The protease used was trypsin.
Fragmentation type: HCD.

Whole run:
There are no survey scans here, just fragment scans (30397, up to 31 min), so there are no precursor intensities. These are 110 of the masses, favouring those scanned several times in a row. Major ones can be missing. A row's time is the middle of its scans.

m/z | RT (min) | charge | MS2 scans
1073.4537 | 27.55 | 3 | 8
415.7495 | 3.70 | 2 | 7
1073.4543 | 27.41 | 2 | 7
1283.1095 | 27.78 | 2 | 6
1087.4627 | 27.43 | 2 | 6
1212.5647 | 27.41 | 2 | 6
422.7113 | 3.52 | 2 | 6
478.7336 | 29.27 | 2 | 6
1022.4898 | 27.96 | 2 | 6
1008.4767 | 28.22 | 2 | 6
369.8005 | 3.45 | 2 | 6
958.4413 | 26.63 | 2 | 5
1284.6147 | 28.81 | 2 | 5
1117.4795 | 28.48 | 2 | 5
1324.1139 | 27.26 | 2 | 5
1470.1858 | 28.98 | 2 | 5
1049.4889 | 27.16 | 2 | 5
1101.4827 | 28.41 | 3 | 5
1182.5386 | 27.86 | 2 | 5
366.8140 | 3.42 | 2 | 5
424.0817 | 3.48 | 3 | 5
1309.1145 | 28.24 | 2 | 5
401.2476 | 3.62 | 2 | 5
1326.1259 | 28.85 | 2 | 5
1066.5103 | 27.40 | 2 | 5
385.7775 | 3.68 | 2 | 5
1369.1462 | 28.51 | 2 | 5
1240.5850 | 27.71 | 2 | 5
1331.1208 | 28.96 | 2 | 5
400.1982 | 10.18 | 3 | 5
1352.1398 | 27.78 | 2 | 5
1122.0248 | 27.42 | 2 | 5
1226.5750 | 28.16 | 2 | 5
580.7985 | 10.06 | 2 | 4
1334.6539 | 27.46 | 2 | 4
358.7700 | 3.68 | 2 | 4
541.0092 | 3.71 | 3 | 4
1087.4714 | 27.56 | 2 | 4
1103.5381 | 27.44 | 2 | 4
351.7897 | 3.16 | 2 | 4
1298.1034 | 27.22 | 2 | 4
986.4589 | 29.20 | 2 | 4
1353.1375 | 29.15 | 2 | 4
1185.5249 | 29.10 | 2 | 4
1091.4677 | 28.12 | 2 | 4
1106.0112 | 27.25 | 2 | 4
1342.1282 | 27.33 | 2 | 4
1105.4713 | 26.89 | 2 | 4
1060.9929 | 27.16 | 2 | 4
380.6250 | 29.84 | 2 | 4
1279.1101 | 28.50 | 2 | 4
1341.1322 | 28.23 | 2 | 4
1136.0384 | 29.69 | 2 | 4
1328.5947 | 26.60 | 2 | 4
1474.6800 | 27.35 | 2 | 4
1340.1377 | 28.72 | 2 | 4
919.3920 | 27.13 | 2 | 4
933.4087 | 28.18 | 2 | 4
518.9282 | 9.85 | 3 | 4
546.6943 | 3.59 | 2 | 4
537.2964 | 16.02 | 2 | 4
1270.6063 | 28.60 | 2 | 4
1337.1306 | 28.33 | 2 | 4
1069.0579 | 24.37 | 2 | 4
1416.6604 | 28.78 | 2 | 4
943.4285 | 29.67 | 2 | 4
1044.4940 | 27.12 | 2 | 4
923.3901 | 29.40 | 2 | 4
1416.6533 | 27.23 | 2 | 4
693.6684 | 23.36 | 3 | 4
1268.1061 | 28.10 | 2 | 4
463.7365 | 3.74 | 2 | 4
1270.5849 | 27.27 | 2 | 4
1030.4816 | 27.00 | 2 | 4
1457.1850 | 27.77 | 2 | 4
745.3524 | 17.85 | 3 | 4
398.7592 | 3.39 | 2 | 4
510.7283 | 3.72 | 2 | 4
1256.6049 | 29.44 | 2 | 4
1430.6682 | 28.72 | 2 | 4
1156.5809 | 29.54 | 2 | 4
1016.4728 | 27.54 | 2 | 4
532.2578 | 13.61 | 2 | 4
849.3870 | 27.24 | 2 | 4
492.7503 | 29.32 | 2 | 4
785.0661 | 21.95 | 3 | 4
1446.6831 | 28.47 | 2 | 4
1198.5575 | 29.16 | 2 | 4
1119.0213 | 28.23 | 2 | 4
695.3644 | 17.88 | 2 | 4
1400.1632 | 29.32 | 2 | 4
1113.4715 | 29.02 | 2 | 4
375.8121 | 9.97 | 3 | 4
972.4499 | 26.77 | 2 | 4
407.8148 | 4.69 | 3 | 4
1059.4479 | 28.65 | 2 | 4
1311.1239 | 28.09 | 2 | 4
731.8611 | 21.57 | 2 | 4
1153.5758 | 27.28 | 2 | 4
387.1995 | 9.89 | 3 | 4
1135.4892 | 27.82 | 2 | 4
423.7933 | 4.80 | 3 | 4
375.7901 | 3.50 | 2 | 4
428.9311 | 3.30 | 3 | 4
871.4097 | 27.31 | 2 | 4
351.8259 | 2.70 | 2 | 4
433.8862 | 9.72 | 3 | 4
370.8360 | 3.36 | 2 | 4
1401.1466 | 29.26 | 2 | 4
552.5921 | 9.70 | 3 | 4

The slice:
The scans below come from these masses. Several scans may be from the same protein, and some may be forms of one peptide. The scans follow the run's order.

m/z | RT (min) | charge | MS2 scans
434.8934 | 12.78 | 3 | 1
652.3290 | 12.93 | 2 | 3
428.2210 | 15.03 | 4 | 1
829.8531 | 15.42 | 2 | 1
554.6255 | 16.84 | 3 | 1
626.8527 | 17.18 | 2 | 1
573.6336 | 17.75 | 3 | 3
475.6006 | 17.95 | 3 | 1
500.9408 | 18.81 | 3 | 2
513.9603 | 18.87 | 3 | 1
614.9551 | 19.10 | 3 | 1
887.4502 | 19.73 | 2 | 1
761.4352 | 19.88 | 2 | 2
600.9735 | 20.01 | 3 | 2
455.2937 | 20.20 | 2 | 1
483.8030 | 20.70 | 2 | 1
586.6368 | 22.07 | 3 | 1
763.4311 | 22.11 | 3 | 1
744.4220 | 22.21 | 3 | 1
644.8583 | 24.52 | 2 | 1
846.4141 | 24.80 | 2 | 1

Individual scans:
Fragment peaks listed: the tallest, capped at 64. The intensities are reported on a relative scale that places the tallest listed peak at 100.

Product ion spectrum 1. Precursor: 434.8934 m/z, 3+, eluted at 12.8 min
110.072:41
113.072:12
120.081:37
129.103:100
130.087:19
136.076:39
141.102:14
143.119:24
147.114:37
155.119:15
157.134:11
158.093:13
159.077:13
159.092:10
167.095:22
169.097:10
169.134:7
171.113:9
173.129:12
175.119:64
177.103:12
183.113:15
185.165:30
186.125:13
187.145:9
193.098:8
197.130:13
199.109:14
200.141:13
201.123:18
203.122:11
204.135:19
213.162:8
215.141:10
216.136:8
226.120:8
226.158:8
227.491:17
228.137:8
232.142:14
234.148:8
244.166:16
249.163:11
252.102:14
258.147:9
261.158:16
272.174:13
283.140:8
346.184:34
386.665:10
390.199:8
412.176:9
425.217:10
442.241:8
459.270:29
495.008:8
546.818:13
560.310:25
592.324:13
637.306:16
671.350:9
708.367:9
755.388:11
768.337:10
Match: GKDLEAETLNGR
Probability: 95%
Annotated peaks: y1 = 175.119 | y3 = 346.184 | y4 = 459.270 | y5 = 560.310 | y2 = 232.142 | b4-NH3^2 = 199.109 | y1-NH3 = 158.093 | b2 = 186.125 | b2-NH3 = 169.097 | y6-H2O = 671.350 | y4-NH3 = 442.241 | b3-H2O = 283.140

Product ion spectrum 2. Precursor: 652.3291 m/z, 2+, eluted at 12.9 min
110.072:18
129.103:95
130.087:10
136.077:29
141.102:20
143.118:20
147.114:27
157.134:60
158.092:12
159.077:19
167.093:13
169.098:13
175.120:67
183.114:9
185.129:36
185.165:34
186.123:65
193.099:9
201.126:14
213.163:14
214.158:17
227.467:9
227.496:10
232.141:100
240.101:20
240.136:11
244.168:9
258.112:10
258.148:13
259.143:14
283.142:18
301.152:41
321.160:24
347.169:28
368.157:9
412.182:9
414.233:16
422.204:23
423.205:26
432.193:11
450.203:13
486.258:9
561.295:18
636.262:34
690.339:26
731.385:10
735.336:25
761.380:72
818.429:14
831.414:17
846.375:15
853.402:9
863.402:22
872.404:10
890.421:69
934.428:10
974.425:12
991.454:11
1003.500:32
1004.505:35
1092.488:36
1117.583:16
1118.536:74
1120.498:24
Relative to scan 1, this peptide measures about 0.99 Da heavier. Recurring here: scan 1's b2, y1 and y2. Moved by the same mass: that scan's y3 to 347.169, y5 to 561.295.
Match: GKDLEAETLN(deam)GR
Probability: 99%
Annotated peaks: y2 = 232.141 | y10 = 1118.536 | y7 = 761.380 | y8 = 890.421 | y1 = 175.120 | b2 = 186.123 | b3 = 301.152 | y9 M+1 = 1004.505 | y9 = 1003.500 | y3 = 347.169 | y6 = 690.339 | b3-H2O = 283.142 | y5 = 561.295 | b4 = 414.233 | b2-NH3 = 169.098 | y1-NH3 = 158.092 | y8-H2O = 872.404 | int KDLE = 486.258

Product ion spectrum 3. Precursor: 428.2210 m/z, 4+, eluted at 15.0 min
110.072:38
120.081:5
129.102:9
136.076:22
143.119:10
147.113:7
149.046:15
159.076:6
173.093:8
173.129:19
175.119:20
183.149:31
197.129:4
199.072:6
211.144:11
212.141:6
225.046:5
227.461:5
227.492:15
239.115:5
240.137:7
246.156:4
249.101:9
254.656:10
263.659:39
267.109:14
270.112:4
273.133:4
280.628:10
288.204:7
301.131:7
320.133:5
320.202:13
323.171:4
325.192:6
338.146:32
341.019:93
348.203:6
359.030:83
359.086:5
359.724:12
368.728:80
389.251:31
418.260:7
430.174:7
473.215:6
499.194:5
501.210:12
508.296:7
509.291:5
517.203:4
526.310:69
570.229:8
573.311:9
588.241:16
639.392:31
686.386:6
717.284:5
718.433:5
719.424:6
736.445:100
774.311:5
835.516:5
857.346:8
Match: AEHYSEGTVPLHTLR
Probability: 99%
Annotated peaks: y6 = 736.445 | y6^2 = 368.728 | y4 = 526.310 | y4^2 = 263.659 | H immonium = 110.072 | b3 = 338.146 | y5 = 639.392 | y3 = 389.251 | int PL-CO = 183.149 | Y immonium = 136.076 | y1 = 175.119 | b5 = 588.241 | int EH = 267.109 | y5^2 = 320.202 | y6-H2O^2 = 359.724 | b4 = 501.210 | int PL = 211.144 | y4-H2O^2 = 254.656 | int EH-H2O = 249.101 | a2 = 173.093 | b5-H2O = 570.229 | b8-H2O = 857.346 | y7^2 = 418.260 | int HY = 301.131 | y2 = 288.204 | y4-H2O = 508.296 | int EHY = 430.174 | a4 = 473.215 | int PLH = 348.203 | int GT = 159.076 | y6-NH3 = 719.424 | b3-H2O = 320.133 | b7 = 774.311 | y6-H2O = 718.433 | y7 = 835.516 | b6 = 717.284 | int HT = 239.115 | int HY-CO = 273.133 | int VP = 197.129 | int EHYS = 517.203 | y6^3 = 246.156

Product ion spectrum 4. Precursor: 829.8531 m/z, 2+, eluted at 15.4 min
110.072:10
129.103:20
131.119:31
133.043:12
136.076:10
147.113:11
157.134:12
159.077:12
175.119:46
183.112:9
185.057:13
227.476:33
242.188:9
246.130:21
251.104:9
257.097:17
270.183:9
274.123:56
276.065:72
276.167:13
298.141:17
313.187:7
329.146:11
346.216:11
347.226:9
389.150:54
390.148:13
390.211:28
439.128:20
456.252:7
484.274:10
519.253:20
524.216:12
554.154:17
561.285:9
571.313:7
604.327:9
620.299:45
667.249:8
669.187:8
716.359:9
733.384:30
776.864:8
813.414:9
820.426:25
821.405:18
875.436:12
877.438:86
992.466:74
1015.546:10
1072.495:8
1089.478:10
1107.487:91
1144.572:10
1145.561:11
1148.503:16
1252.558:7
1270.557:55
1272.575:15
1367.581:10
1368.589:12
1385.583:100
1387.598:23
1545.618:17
Match: IC(cam)DYDDGSLTENTR
Probability: 99%
Annotated peaks: y12 = 1385.583 | y10 = 1107.487 | y8 = 877.438 | y9 = 992.466 | int C(cam)D = 276.065 | b2 = 274.123 | y11 = 1270.557 | b3 = 389.150 | y1 = 175.119 | y5 = 620.299 | y6 = 733.384 | y3 = 390.211 | a2 = 246.130 | y4 = 519.253 | int C(cam)DY = 439.128 | y13 = 1545.618 | int C(cam)DYD = 554.154 | y2 = 276.167 | C(cam) immonium = 133.043 | y12-H2O M+1 = 1368.589 | y12-H2O = 1367.581 | Y immonium = 136.076 | y10-H2O = 1089.478 | y6-NH3 = 716.359 | y11-H2O = 1252.558

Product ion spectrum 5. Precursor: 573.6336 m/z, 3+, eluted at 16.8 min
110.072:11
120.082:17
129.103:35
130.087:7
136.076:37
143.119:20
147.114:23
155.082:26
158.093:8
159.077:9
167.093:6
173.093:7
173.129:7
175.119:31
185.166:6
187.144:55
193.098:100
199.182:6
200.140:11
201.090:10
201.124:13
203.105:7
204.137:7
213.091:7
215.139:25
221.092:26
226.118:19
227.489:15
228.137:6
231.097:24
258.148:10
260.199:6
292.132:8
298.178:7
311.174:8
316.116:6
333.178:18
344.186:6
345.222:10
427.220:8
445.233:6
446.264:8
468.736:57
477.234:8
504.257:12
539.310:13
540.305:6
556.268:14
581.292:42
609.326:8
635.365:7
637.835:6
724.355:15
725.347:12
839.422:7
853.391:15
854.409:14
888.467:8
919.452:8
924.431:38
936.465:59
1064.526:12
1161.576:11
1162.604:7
Match: TLTELPGAPGNEH(cam)AVR
Probability: 85%
Annotated peaks: y8 = 936.465 | y8^2 = 468.736 | a2 = 187.144 | y11^2 = 581.292 | y1 = 175.119 | b2 = 215.139 | int PGA = 226.118 | y4 = 539.310 | y9^2 = 504.257 | y10 = 1064.526 | y11 = 1161.576 | H immonium = 110.072 | y3 = 345.222 | b4-H2O = 427.220 | y8-NH3 = 919.452 | y1-NH3 = 158.093 | y7 = 839.422 | b3-H2O = 298.178 | b4 = 445.233 | b5-H2O = 540.305 | y12^2 = 637.835

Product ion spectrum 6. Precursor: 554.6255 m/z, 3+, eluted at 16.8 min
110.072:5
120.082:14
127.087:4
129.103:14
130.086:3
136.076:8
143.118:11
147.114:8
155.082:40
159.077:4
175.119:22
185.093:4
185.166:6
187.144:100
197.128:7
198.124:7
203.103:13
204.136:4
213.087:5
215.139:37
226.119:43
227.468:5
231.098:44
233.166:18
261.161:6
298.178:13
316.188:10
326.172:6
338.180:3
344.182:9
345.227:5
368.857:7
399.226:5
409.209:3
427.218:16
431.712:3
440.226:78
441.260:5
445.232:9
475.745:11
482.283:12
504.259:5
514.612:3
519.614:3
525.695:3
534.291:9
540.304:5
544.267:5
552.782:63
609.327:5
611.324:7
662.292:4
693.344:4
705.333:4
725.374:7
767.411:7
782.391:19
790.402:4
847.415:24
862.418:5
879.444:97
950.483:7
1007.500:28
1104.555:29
Relative to scan 5, the neutral mass is about 57.02 Da lighter. Shared peaks include that scan's b2, b4, y1 and y3. Moved by the same mass, divided by the ion's charge: scan 5's y4 to 482.283, y7 to 782.391, y8 to 879.444, y8^2 to 440.226, y9^2 to 475.745.
Match: TLTELPGAPGNEHAVR
Probability: 99%
Annotated peaks: a2 = 187.144 | y8 = 879.444 | y8^2 = 440.226 | y11^2 = 552.782 | int TE = 231.098 | int PGA = 226.119 | int PG = 155.082 | b2 = 215.139 | y11 = 1104.555 | y10 = 1007.500 | y1 = 175.119 | y7 = 782.391 | b4-H2O = 427.218 | int TE-CO = 203.103 | b3-H2O = 298.178 | y4 = 482.283 | y9^2 = 475.745 | b3 = 316.188 | b4 = 445.232 | int LTE = 344.182 | y9 = 950.483 | y6 = 725.374 | y5 = 611.324 | b2-H2O = 197.128 | int LTE-H2O = 326.172 | y10^2 = 504.259 | y8-NH3 = 862.418 | y11-NH3^2 = 544.267 | int TE-H2O = 213.087 | y3 = 345.227 | b5-H2O = 540.304 | y12^2 = 609.327 | H immonium = 110.072 | int PG-CO = 127.087 | y8-NH3^2 = 431.712

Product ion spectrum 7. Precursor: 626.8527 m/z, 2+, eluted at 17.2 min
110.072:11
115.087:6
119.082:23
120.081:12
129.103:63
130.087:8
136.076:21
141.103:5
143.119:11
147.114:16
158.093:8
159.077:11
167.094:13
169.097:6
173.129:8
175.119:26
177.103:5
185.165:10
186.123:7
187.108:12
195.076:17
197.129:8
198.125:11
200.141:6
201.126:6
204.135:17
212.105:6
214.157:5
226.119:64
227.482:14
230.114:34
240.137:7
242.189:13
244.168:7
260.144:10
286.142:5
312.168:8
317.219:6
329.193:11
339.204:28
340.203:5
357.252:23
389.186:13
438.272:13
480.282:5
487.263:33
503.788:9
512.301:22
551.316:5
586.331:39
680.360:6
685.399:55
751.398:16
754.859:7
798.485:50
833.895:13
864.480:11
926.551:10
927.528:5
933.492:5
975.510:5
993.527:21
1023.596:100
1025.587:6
Match: TQPQIVVGTPGR
Probability: 99%
Annotated peaks: y10 = 1023.596 | y7 = 685.399 | y8 = 798.485 | y6 = 586.331 | b2 = 230.114 | y5 = 487.263 | int PQI = 339.204 | y1 = 175.119 | y10^2 = 512.301 | int PQIV = 438.272 | y3 = 329.193 | y9 = 926.551 | y10-NH3^2 = 503.788 | y3-NH3 = 312.168 | y1-NH3 = 158.093 | b2-H2O = 212.105

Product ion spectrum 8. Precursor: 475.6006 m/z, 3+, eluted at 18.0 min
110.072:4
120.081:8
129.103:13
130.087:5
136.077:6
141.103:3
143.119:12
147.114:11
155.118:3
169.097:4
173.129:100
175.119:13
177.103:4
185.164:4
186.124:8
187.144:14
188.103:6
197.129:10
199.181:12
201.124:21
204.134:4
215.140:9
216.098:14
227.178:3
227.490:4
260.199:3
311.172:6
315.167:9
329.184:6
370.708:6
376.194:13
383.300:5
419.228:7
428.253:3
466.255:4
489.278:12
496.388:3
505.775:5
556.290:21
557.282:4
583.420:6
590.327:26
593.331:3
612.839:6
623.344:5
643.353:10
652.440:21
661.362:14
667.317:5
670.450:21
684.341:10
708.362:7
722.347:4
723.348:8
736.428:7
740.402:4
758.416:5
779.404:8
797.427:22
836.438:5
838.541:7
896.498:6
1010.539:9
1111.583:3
Match: TVLTNVLQHSNAK
Probability: 99%
Annotated peaks: a2 = 173.129 | y7 = 797.427 | y5 = 556.290 | b2 = 201.124 | int TN = 216.098 | int LT-CO = 187.144 | y1-H2O = 129.103 | y1 = 147.114 | int LT-H2O = 197.129 | y6 = 684.341 | int LT = 215.140 | y9 = 1010.539 | y3-NH3 = 315.167 | y7-H2O = 779.404 | y4 = 419.228 | int TN-CO = 188.103 | y8 = 896.498 | int LTN = 329.184 | int LTN-H2O = 311.172 | y11^2 = 612.839 | y1-NH3 = 130.087 | y6-NH3 = 667.317 | y9^2 = 505.775 | H immonium = 110.072 | int VLTN = 428.253 | y10 = 1111.583

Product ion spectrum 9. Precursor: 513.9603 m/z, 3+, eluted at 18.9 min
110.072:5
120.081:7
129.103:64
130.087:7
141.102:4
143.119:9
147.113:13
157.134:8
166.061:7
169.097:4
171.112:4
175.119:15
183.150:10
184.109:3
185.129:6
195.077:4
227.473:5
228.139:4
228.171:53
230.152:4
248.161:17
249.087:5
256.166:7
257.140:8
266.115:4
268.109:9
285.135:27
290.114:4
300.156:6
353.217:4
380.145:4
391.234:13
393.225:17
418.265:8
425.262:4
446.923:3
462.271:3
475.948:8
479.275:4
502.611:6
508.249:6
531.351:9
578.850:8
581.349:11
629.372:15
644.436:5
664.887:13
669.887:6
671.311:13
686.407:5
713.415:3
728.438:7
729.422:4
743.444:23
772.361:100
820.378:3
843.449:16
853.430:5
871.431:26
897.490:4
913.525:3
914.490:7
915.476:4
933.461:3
Match: NPATC(cam)RPVILGITK
Probability: 99%
Annotated peaks: y1-H2O = 129.103 | y2 = 248.161 | y11^2 = 629.372 | y1 = 147.113 | y12^2 = 664.887 | y5 = 531.351 | y13^3 = 475.948 | y4 = 418.265 | y10^2 = 578.850 | y1-NH3 = 130.087 | y6 = 644.436 | b2-NH3 = 195.077 | b3-NH3 = 266.115 | y2-H2O = 230.152 | a2 = 184.109 | y13^2 = 713.415

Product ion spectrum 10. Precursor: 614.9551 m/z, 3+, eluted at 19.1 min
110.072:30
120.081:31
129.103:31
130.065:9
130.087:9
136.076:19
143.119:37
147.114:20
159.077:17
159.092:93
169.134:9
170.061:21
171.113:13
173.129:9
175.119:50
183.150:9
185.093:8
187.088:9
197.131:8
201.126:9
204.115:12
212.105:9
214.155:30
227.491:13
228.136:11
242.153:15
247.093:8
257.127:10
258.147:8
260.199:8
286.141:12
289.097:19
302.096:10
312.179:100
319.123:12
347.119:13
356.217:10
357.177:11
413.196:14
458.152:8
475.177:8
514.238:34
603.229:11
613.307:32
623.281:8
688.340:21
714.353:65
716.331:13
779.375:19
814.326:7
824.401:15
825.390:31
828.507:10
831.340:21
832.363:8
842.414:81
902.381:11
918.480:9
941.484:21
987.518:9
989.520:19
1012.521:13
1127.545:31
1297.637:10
Match: WC(cam)GAAGIDAVQTVSDHR
Probability: 99%
Annotated peaks: y2 = 312.179 | W immonium = 159.092 | y7 = 842.414 | y6 = 714.353 | y1 = 175.119 | int GI-CO = 143.119 | y4 = 514.238 | y5 = 613.307 | y7-NH3 = 825.390 | y10 = 1127.545 | H immonium = 110.072 | b8 = 831.340 | y8 = 941.484 | int C(cam)GA = 289.097 | y7-H2O = 824.401 | int AGI = 242.153 | y7-NH3^2 = 413.196 | y9 = 1012.521 | int GI = 171.113 | b2 = 347.119 | int GID = 286.141 | a2 = 319.123 | int AGID = 357.177 | b6 = 603.229 | b9 = 902.381 | int VQ = 228.136 | y12 = 1297.637 | int GAAG = 257.127 | int TV-CO = 173.129 | int TV = 201.126 | b4 = 475.177

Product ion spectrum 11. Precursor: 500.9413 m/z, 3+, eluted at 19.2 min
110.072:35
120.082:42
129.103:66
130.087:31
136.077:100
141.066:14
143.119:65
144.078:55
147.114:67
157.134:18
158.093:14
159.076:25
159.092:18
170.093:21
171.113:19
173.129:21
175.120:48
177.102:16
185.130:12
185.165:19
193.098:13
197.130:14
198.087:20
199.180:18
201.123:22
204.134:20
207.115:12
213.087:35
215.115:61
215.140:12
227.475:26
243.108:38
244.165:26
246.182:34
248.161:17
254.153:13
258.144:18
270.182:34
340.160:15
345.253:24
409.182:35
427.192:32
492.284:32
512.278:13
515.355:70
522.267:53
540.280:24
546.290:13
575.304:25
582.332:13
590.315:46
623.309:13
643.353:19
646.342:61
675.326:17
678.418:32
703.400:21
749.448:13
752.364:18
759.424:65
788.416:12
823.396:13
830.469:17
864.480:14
Match: TTHSIPDAYGIVVK
Probability: 99%
Annotated peaks: Y immonium = 136.077 | y5 = 515.355 | y1 = 147.114 | y1-H2O = 129.103 | b5-H2O = 522.267 | b4-H2O = 409.182 | H immonium = 110.072 | y2 = 246.182 | int GIV = 270.182 | b4 = 427.192 | y6 = 678.418 | y1-NH3 = 130.087 | y3 = 345.253 | b5 = 540.280 | y3^2 = 173.129 | b7 = 752.364 | b3 = 340.160 | y8 = 864.480 | b8 = 823.396 | y7 = 749.448

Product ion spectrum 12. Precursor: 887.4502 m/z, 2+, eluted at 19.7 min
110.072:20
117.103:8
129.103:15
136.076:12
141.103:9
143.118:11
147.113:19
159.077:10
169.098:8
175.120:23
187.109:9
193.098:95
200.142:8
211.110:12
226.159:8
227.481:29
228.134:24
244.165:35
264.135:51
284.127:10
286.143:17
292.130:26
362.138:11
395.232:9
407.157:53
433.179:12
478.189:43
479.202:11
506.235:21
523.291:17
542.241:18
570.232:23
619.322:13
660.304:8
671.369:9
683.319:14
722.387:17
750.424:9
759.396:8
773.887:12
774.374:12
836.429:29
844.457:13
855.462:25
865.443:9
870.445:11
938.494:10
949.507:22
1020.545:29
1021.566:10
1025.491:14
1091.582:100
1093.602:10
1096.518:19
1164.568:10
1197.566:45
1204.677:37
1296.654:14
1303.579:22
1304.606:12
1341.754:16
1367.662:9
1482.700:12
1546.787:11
Match: DVAM(ox)HIAAINPTYVSR
Probability: 99%
Annotated peaks: y10 = 1091.582 | y11 = 1204.677 | y7 = 836.429 | y9 = 1020.545 | b5 = 570.232 | y1 = 175.120 | y8 = 949.507 | b5-CH4SO = 506.235 | H immonium = 110.072 | a5 = 542.241 | y6 = 722.387 | b3 = 286.143 | y12 = 1341.754 | b6 = 683.319 | b6-CH4SO = 619.322 | Y immonium = 136.076 | b4 = 433.179 | b9 = 938.494 | a2 = 187.109 | y12^2 = 671.369

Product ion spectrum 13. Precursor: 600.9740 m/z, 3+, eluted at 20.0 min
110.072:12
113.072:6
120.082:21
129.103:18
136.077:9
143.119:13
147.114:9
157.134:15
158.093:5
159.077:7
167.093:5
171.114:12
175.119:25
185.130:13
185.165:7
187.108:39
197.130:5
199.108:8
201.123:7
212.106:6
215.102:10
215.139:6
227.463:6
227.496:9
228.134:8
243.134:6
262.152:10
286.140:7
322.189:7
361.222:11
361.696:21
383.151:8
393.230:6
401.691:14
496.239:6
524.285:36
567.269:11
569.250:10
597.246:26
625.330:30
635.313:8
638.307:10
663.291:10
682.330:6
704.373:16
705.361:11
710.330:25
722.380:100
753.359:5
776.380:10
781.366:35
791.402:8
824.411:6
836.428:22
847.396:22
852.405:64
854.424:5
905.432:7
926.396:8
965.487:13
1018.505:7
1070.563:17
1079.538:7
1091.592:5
Match: unknown

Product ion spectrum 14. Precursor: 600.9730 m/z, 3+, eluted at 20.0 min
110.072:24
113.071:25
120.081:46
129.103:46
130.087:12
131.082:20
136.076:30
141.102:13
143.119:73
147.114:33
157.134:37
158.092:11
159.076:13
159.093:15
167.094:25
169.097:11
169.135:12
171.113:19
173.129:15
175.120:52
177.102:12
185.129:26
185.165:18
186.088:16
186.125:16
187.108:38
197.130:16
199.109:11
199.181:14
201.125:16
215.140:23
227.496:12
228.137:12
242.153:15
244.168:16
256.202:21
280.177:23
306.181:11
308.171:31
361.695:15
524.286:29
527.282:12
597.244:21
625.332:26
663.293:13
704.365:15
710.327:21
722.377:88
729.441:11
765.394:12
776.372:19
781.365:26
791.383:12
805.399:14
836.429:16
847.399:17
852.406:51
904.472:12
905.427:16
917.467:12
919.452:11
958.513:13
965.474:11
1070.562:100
Against scan 12, the neutral mass is about 27.01 Da heavier. Recurring here: scan 12's y1, y6 and y7. Shifted by that mass: scan 12's b5 to 597.244, b6 to 710.327.
Match: (carb)-DVAMHIAAINPTYVSR
Probability: 75%
Annotated peaks: y6 = 722.377 | y1 = 175.120 | b8 = 852.406 | Y immonium = 136.076 | y4 = 524.286 | b7 = 781.365 | y5 = 625.332 | H immonium = 110.072 | b5 = 597.244 | b6 = 710.327 | y7 = 836.429 | y6^2 = 361.695 | y6-H2O = 704.365 | b15-NH3^2 = 805.399 | b9 = 965.474 | y1-NH3 = 158.092

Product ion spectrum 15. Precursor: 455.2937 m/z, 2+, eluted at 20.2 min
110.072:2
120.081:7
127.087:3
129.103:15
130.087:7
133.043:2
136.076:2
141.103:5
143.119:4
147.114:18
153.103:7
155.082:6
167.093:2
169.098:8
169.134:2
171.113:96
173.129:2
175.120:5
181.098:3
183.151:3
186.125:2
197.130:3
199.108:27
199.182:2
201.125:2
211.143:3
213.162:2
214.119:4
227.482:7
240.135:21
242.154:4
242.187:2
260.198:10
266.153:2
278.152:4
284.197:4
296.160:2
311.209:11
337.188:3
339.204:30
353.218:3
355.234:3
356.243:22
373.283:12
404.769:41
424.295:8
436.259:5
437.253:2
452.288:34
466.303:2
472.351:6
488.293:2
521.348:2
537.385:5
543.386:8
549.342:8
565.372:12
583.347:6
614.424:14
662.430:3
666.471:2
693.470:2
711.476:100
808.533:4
Match: TPPAAVLLK
Probability: 99%
Annotated peaks: y7 = 711.476 | a2 = 171.113 | y8^2 = 404.769 | int PAAVL = 452.288 | int PAAV = 339.204 | b2 = 199.108 | y7^2 = 356.243 | int PAA = 240.135 | y1 = 147.114 | y1-H2O = 129.103 | y6 = 614.424 | y3 = 373.283 | int PAAVLL = 565.372 | y2 = 260.198 | y5 = 543.386 | int PA = 169.098 | int PPAAVL = 549.342 | y1-NH3 = 130.087 | y4 = 472.351 | int PA-CO = 141.103 | int PPAAV = 436.259 | y8 = 808.533 | b3-H2O = 278.152 | int AVL = 284.197 | int AAVL = 355.234 | b2-H2O = 181.098 | int PPAA = 337.188 | int PPA = 266.153 | b3 = 296.160 | int VL = 213.162 | y2-H2O = 242.187

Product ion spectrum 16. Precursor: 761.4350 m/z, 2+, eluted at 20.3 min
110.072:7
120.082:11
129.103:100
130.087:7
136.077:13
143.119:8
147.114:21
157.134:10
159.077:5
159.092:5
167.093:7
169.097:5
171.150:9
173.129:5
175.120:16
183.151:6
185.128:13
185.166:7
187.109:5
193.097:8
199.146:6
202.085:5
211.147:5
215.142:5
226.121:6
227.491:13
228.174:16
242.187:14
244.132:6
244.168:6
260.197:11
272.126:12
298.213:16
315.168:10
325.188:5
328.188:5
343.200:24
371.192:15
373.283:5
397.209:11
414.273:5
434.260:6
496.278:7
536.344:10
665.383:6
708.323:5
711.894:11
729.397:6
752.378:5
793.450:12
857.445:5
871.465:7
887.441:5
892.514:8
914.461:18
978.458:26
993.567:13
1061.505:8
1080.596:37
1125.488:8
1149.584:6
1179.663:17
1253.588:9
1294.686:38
Match: VKDVSTVQEYLLK
Probability: 99%
Annotated peaks: y1-H2O = 129.103 | y11 = 1294.686 | y9 = 1080.596 | b3 = 343.200 | y1 = 147.114 | y10 = 1179.663 | b2 = 228.174 | y2-H2O = 242.187 | y8 = 993.567 | Y immonium = 136.077 | y6 = 793.450 | y12^2 = 711.894 | y2 = 260.197 | y4 = 536.344 | y7 = 892.514 | y1-NH3 = 130.087 | b10 = 1149.584 | y5 = 665.383 | b2-NH3 = 211.147 | y3 = 373.283 | b3-H2O = 325.188

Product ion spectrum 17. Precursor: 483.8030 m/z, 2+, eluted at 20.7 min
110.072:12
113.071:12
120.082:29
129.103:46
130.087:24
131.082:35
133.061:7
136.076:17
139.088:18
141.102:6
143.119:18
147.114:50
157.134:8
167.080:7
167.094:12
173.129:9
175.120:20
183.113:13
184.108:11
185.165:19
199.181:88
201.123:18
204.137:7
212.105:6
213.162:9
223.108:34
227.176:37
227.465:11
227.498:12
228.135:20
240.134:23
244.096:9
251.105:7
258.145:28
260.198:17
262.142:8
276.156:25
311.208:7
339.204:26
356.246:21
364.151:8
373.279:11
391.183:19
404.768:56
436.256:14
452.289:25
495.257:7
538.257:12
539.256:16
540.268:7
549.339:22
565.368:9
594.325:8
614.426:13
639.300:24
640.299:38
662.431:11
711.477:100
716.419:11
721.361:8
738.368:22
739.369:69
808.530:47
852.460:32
Compared with scan 15, the neutral mass is about 57.02 Da heavier. Recurring here: scan 15's y1, y2, y3, y6, y7, y7^2, y8 and y8^2.
Match: (cam)-TPPAAVLLK
Probability: 90%
Annotated peaks: y7 = 711.477 | y8^2 = 404.768 | y1 = 147.114 | y8 = 808.530 | y1-H2O = 129.103 | a1 = 131.082 | int PAAV = 339.204 | int PAAVL = 452.289 | y1-NH3 = 130.087 | int PAA = 240.134 | int PPAAVL = 549.339 | y7^2 = 356.246 | a2 = 228.135 | y2 = 260.198 | int PPAAV = 436.256 | y6 = 614.426 | y3 = 373.279 | int PAAVLL = 565.368 | b6 = 594.325 | b5 = 495.257

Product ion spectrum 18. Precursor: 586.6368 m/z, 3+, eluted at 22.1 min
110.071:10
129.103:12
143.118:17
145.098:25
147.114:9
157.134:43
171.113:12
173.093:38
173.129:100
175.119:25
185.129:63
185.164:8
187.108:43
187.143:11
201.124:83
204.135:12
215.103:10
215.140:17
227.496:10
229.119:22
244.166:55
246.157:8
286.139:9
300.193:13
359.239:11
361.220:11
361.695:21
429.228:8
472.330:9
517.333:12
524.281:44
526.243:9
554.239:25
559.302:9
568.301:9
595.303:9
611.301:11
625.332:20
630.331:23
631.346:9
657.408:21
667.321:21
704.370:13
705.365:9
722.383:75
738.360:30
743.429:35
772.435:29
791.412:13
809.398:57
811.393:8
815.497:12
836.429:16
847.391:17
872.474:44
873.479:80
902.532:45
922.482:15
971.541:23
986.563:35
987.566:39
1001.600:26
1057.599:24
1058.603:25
Relative to scan 12, this peptide measures about 16.00 Da lighter. Shared peaks include that scan's b3, y1, y6 and y7. Moved by the same mass: scan 12's b5 to 554.239, b6 to 667.321, b9 to 922.482.
Match: DVAMHIAAINPTYVSR
Probability: 99%
Annotated peaks: y6 = 722.383 | b8 = 809.398 | y4 = 524.281 | a2 = 187.108 | b7 = 738.360 | b5 = 554.239 | y1 = 175.119 | b6 = 667.321 | y6^2 = 361.695 | y5 = 625.332 | y7 = 836.429 | b9 = 922.482 | y6-H2O = 704.370 | y3 = 361.220 | b2 = 215.103 | H immonium = 110.071 | b3 = 286.139 | a5 = 526.243

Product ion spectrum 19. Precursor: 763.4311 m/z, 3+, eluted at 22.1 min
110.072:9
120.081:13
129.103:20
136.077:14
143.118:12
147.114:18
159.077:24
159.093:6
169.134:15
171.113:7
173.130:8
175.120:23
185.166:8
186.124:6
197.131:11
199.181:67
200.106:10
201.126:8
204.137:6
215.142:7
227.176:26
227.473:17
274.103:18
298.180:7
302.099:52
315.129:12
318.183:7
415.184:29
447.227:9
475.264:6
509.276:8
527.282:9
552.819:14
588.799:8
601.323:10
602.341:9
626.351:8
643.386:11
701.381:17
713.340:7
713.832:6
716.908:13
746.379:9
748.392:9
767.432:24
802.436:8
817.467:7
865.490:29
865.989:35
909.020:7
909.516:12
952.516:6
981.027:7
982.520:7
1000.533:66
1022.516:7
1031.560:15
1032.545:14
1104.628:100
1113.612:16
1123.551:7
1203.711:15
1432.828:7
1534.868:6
Match: ILTGSSPVTTQVPH(cam)AVGVALAGR
Probability: 65%
Annotated peaks: y11 = 1104.628 | a2 = 199.181 | y17^2 M+1 = 865.989 | y17^2 = 865.490 | b2 = 227.176 | y15^2 = 767.432 | y1 = 175.120 | y21^2 = 1031.560 | y12 = 1203.711 | y11^2 = 552.819 | y14^2 = 716.908 | y18^2 M+1 = 909.516 | y7 = 643.386 | H immonium = 110.072 | int PVTTQ = 527.282 | int PVTTQV = 626.351 | int PVT = 298.180 | y14 = 1432.828 | y20^2 = 981.027 | y18^2 = 909.020 | y19^2 = 952.516

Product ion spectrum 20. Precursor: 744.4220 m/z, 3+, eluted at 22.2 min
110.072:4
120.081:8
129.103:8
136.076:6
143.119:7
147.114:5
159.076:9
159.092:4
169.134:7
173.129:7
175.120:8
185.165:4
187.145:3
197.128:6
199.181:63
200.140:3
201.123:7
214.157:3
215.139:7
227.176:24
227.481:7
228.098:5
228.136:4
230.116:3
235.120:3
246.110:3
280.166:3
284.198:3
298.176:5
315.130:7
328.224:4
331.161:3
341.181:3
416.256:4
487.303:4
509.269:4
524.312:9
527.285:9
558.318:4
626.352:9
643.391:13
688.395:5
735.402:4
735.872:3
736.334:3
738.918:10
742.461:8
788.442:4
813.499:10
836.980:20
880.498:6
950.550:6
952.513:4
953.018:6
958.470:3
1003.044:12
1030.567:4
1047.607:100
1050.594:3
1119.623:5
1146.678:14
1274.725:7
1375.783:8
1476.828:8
Match: ILTGSSPVTTQVPHAVGVALAGR
Probability: 99%
Annotated peaks: y11 = 1047.607 | a2 = 199.181 | b2 = 227.176 | y17^2 = 836.980 | y12 = 1146.678 | y7 = 643.391 | y21^2 = 1003.044 | y15^2 = 738.918 | y9 = 813.499 | int PVTTQ = 527.285 | int PVTTQV = 626.352 | y11^2 = 524.312 | int TG = 159.076 | y15 = 1476.828 | y1 = 175.120 | y8 = 742.461 | y14 = 1375.783 | int PV-CO = 169.134 | int VT-CO = 173.129 | int VT = 201.123 | int LT = 215.139 | y13 = 1274.725 | y10 = 950.550 | int PV = 197.128 | y20^2 M+1 = 953.018 | y18^2 = 880.498 | y14^2 = 688.395 | int PVT = 298.176 | int TGS-H2O = 228.098 | H immonium = 110.072 | b3 = 328.224 | y5 = 487.303 | y20^2 = 952.513 | y16^2 = 788.442 | y11-NH3 = 1030.567 | y4 = 416.256 | int QV = 228.136 | int TGS = 246.110 | y22-H2O^2 = 1050.594 | int LT-CO = 187.145 | int TQ = 230.116 | int PH = 235.120 | int QV-CO = 200.140 | int PVT-H2O = 280.166 | int VAL = 284.198 | int TTQ = 331.161

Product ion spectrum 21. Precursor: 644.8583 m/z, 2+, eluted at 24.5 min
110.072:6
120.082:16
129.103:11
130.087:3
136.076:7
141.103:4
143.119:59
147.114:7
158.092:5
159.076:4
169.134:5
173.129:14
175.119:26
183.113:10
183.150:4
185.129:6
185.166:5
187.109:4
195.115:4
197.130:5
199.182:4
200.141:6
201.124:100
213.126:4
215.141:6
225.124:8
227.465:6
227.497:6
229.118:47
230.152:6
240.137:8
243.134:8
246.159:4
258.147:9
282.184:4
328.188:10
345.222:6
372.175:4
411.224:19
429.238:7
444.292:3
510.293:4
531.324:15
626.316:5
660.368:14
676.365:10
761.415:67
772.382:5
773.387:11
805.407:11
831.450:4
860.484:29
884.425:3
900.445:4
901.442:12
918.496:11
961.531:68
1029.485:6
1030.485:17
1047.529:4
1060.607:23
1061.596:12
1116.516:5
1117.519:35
Match: DIVTVTESVVAR
Probability: 99%
Annotated peaks: a2 = 201.124 | y9 = 961.531 | y7 = 761.415 | b2 = 229.118 | y8 = 860.484 | y1 = 175.119 | y10 = 1060.607 | b4-H2O = 411.224 | y5 = 531.324 | y6 = 660.368 | b3 = 328.188 | b4 = 429.238 | y3 = 345.222 | y1-NH3 = 158.092 | y2 = 246.159 | b5-H2O = 510.293 | int SV = 187.109 | y4 = 444.292

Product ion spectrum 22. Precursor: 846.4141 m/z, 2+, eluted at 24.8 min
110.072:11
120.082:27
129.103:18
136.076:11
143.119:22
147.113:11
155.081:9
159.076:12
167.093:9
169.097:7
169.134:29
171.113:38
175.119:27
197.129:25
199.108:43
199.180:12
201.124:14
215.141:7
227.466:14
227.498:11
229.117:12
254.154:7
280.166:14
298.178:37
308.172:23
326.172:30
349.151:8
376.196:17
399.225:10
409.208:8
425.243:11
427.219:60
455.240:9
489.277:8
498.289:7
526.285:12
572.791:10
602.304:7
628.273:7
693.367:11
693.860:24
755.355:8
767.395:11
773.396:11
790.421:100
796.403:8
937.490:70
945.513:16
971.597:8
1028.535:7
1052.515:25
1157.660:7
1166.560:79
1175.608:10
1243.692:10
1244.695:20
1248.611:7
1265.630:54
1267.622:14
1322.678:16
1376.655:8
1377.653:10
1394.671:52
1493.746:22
Match: TPVEVNDFPGFISNR
Probability: 90%
Annotated peaks: y7 = 790.421 | y10 = 1166.560 | y8 = 937.490 | b4 = 427.219 | y11 = 1265.630 | y12 = 1394.671 | b2 = 199.108 | a2 = 171.113 | b3 = 298.178 | int PVE = 326.172 | int PV-CO = 169.134 | F immonium = 120.082 | y1 = 175.119 | int PV = 197.129 | y9 = 1052.515 | y13 = 1493.746 | y3 = 376.196 | b3-H2O = 280.166 | int IS = 201.124 | int VE = 229.117 | b5 = 526.285 | int PVEV = 425.243 | y7-NH3 = 773.396 | y6 = 693.367 | a4 = 399.225 | y12-NH3 = 1377.653 | int PG = 155.081 | b4-H2O = 409.208 | y4 = 489.277 | b7 = 755.355 | y12-H2O = 1376.655 | a5 = 498.289 | y11-NH3 = 1248.611

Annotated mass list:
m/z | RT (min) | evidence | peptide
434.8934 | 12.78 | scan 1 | GKDLEAETLNGR
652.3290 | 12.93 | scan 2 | GKDLEAETLN(deam)GR
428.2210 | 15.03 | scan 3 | AEHYSEGTVPLHTLR
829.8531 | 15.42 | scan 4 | IC(cam)DYDDGSLTENTR
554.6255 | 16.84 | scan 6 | TLTELPGAPGNEHAVR
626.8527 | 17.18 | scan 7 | TQPQIVVGTPGR
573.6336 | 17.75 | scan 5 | TLTELPGAPGNEH(cam)AVR
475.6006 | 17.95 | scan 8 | TVLTNVLQHSNAK
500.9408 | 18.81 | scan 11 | TTHSIPDAYGIVVK
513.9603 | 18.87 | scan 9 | NPATC(cam)RPVILGITK
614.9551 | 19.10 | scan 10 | WC(cam)GAAGIDAVQTVSDHR
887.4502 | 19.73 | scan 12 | DVAM(ox)HIAAINPTYVSR
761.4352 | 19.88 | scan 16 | VKDVSTVQEYLLK
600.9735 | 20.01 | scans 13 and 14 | (carb)-DVAMHIAAINPTYVSR (uncertain)
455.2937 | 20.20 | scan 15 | TPPAAVLLK
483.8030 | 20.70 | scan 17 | (cam)-TPPAAVLLK
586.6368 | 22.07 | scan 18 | DVAMHIAAINPTYVSR
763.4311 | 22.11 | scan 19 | ILTGSSPVTTQVPH(cam)AVGVALAGR (uncertain)
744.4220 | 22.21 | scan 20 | ILTGSSPVTTQVPHAVGVALAGR
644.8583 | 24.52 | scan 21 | DIVTVTESVVAR
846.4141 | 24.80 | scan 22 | TPVEVNDFPGFISNR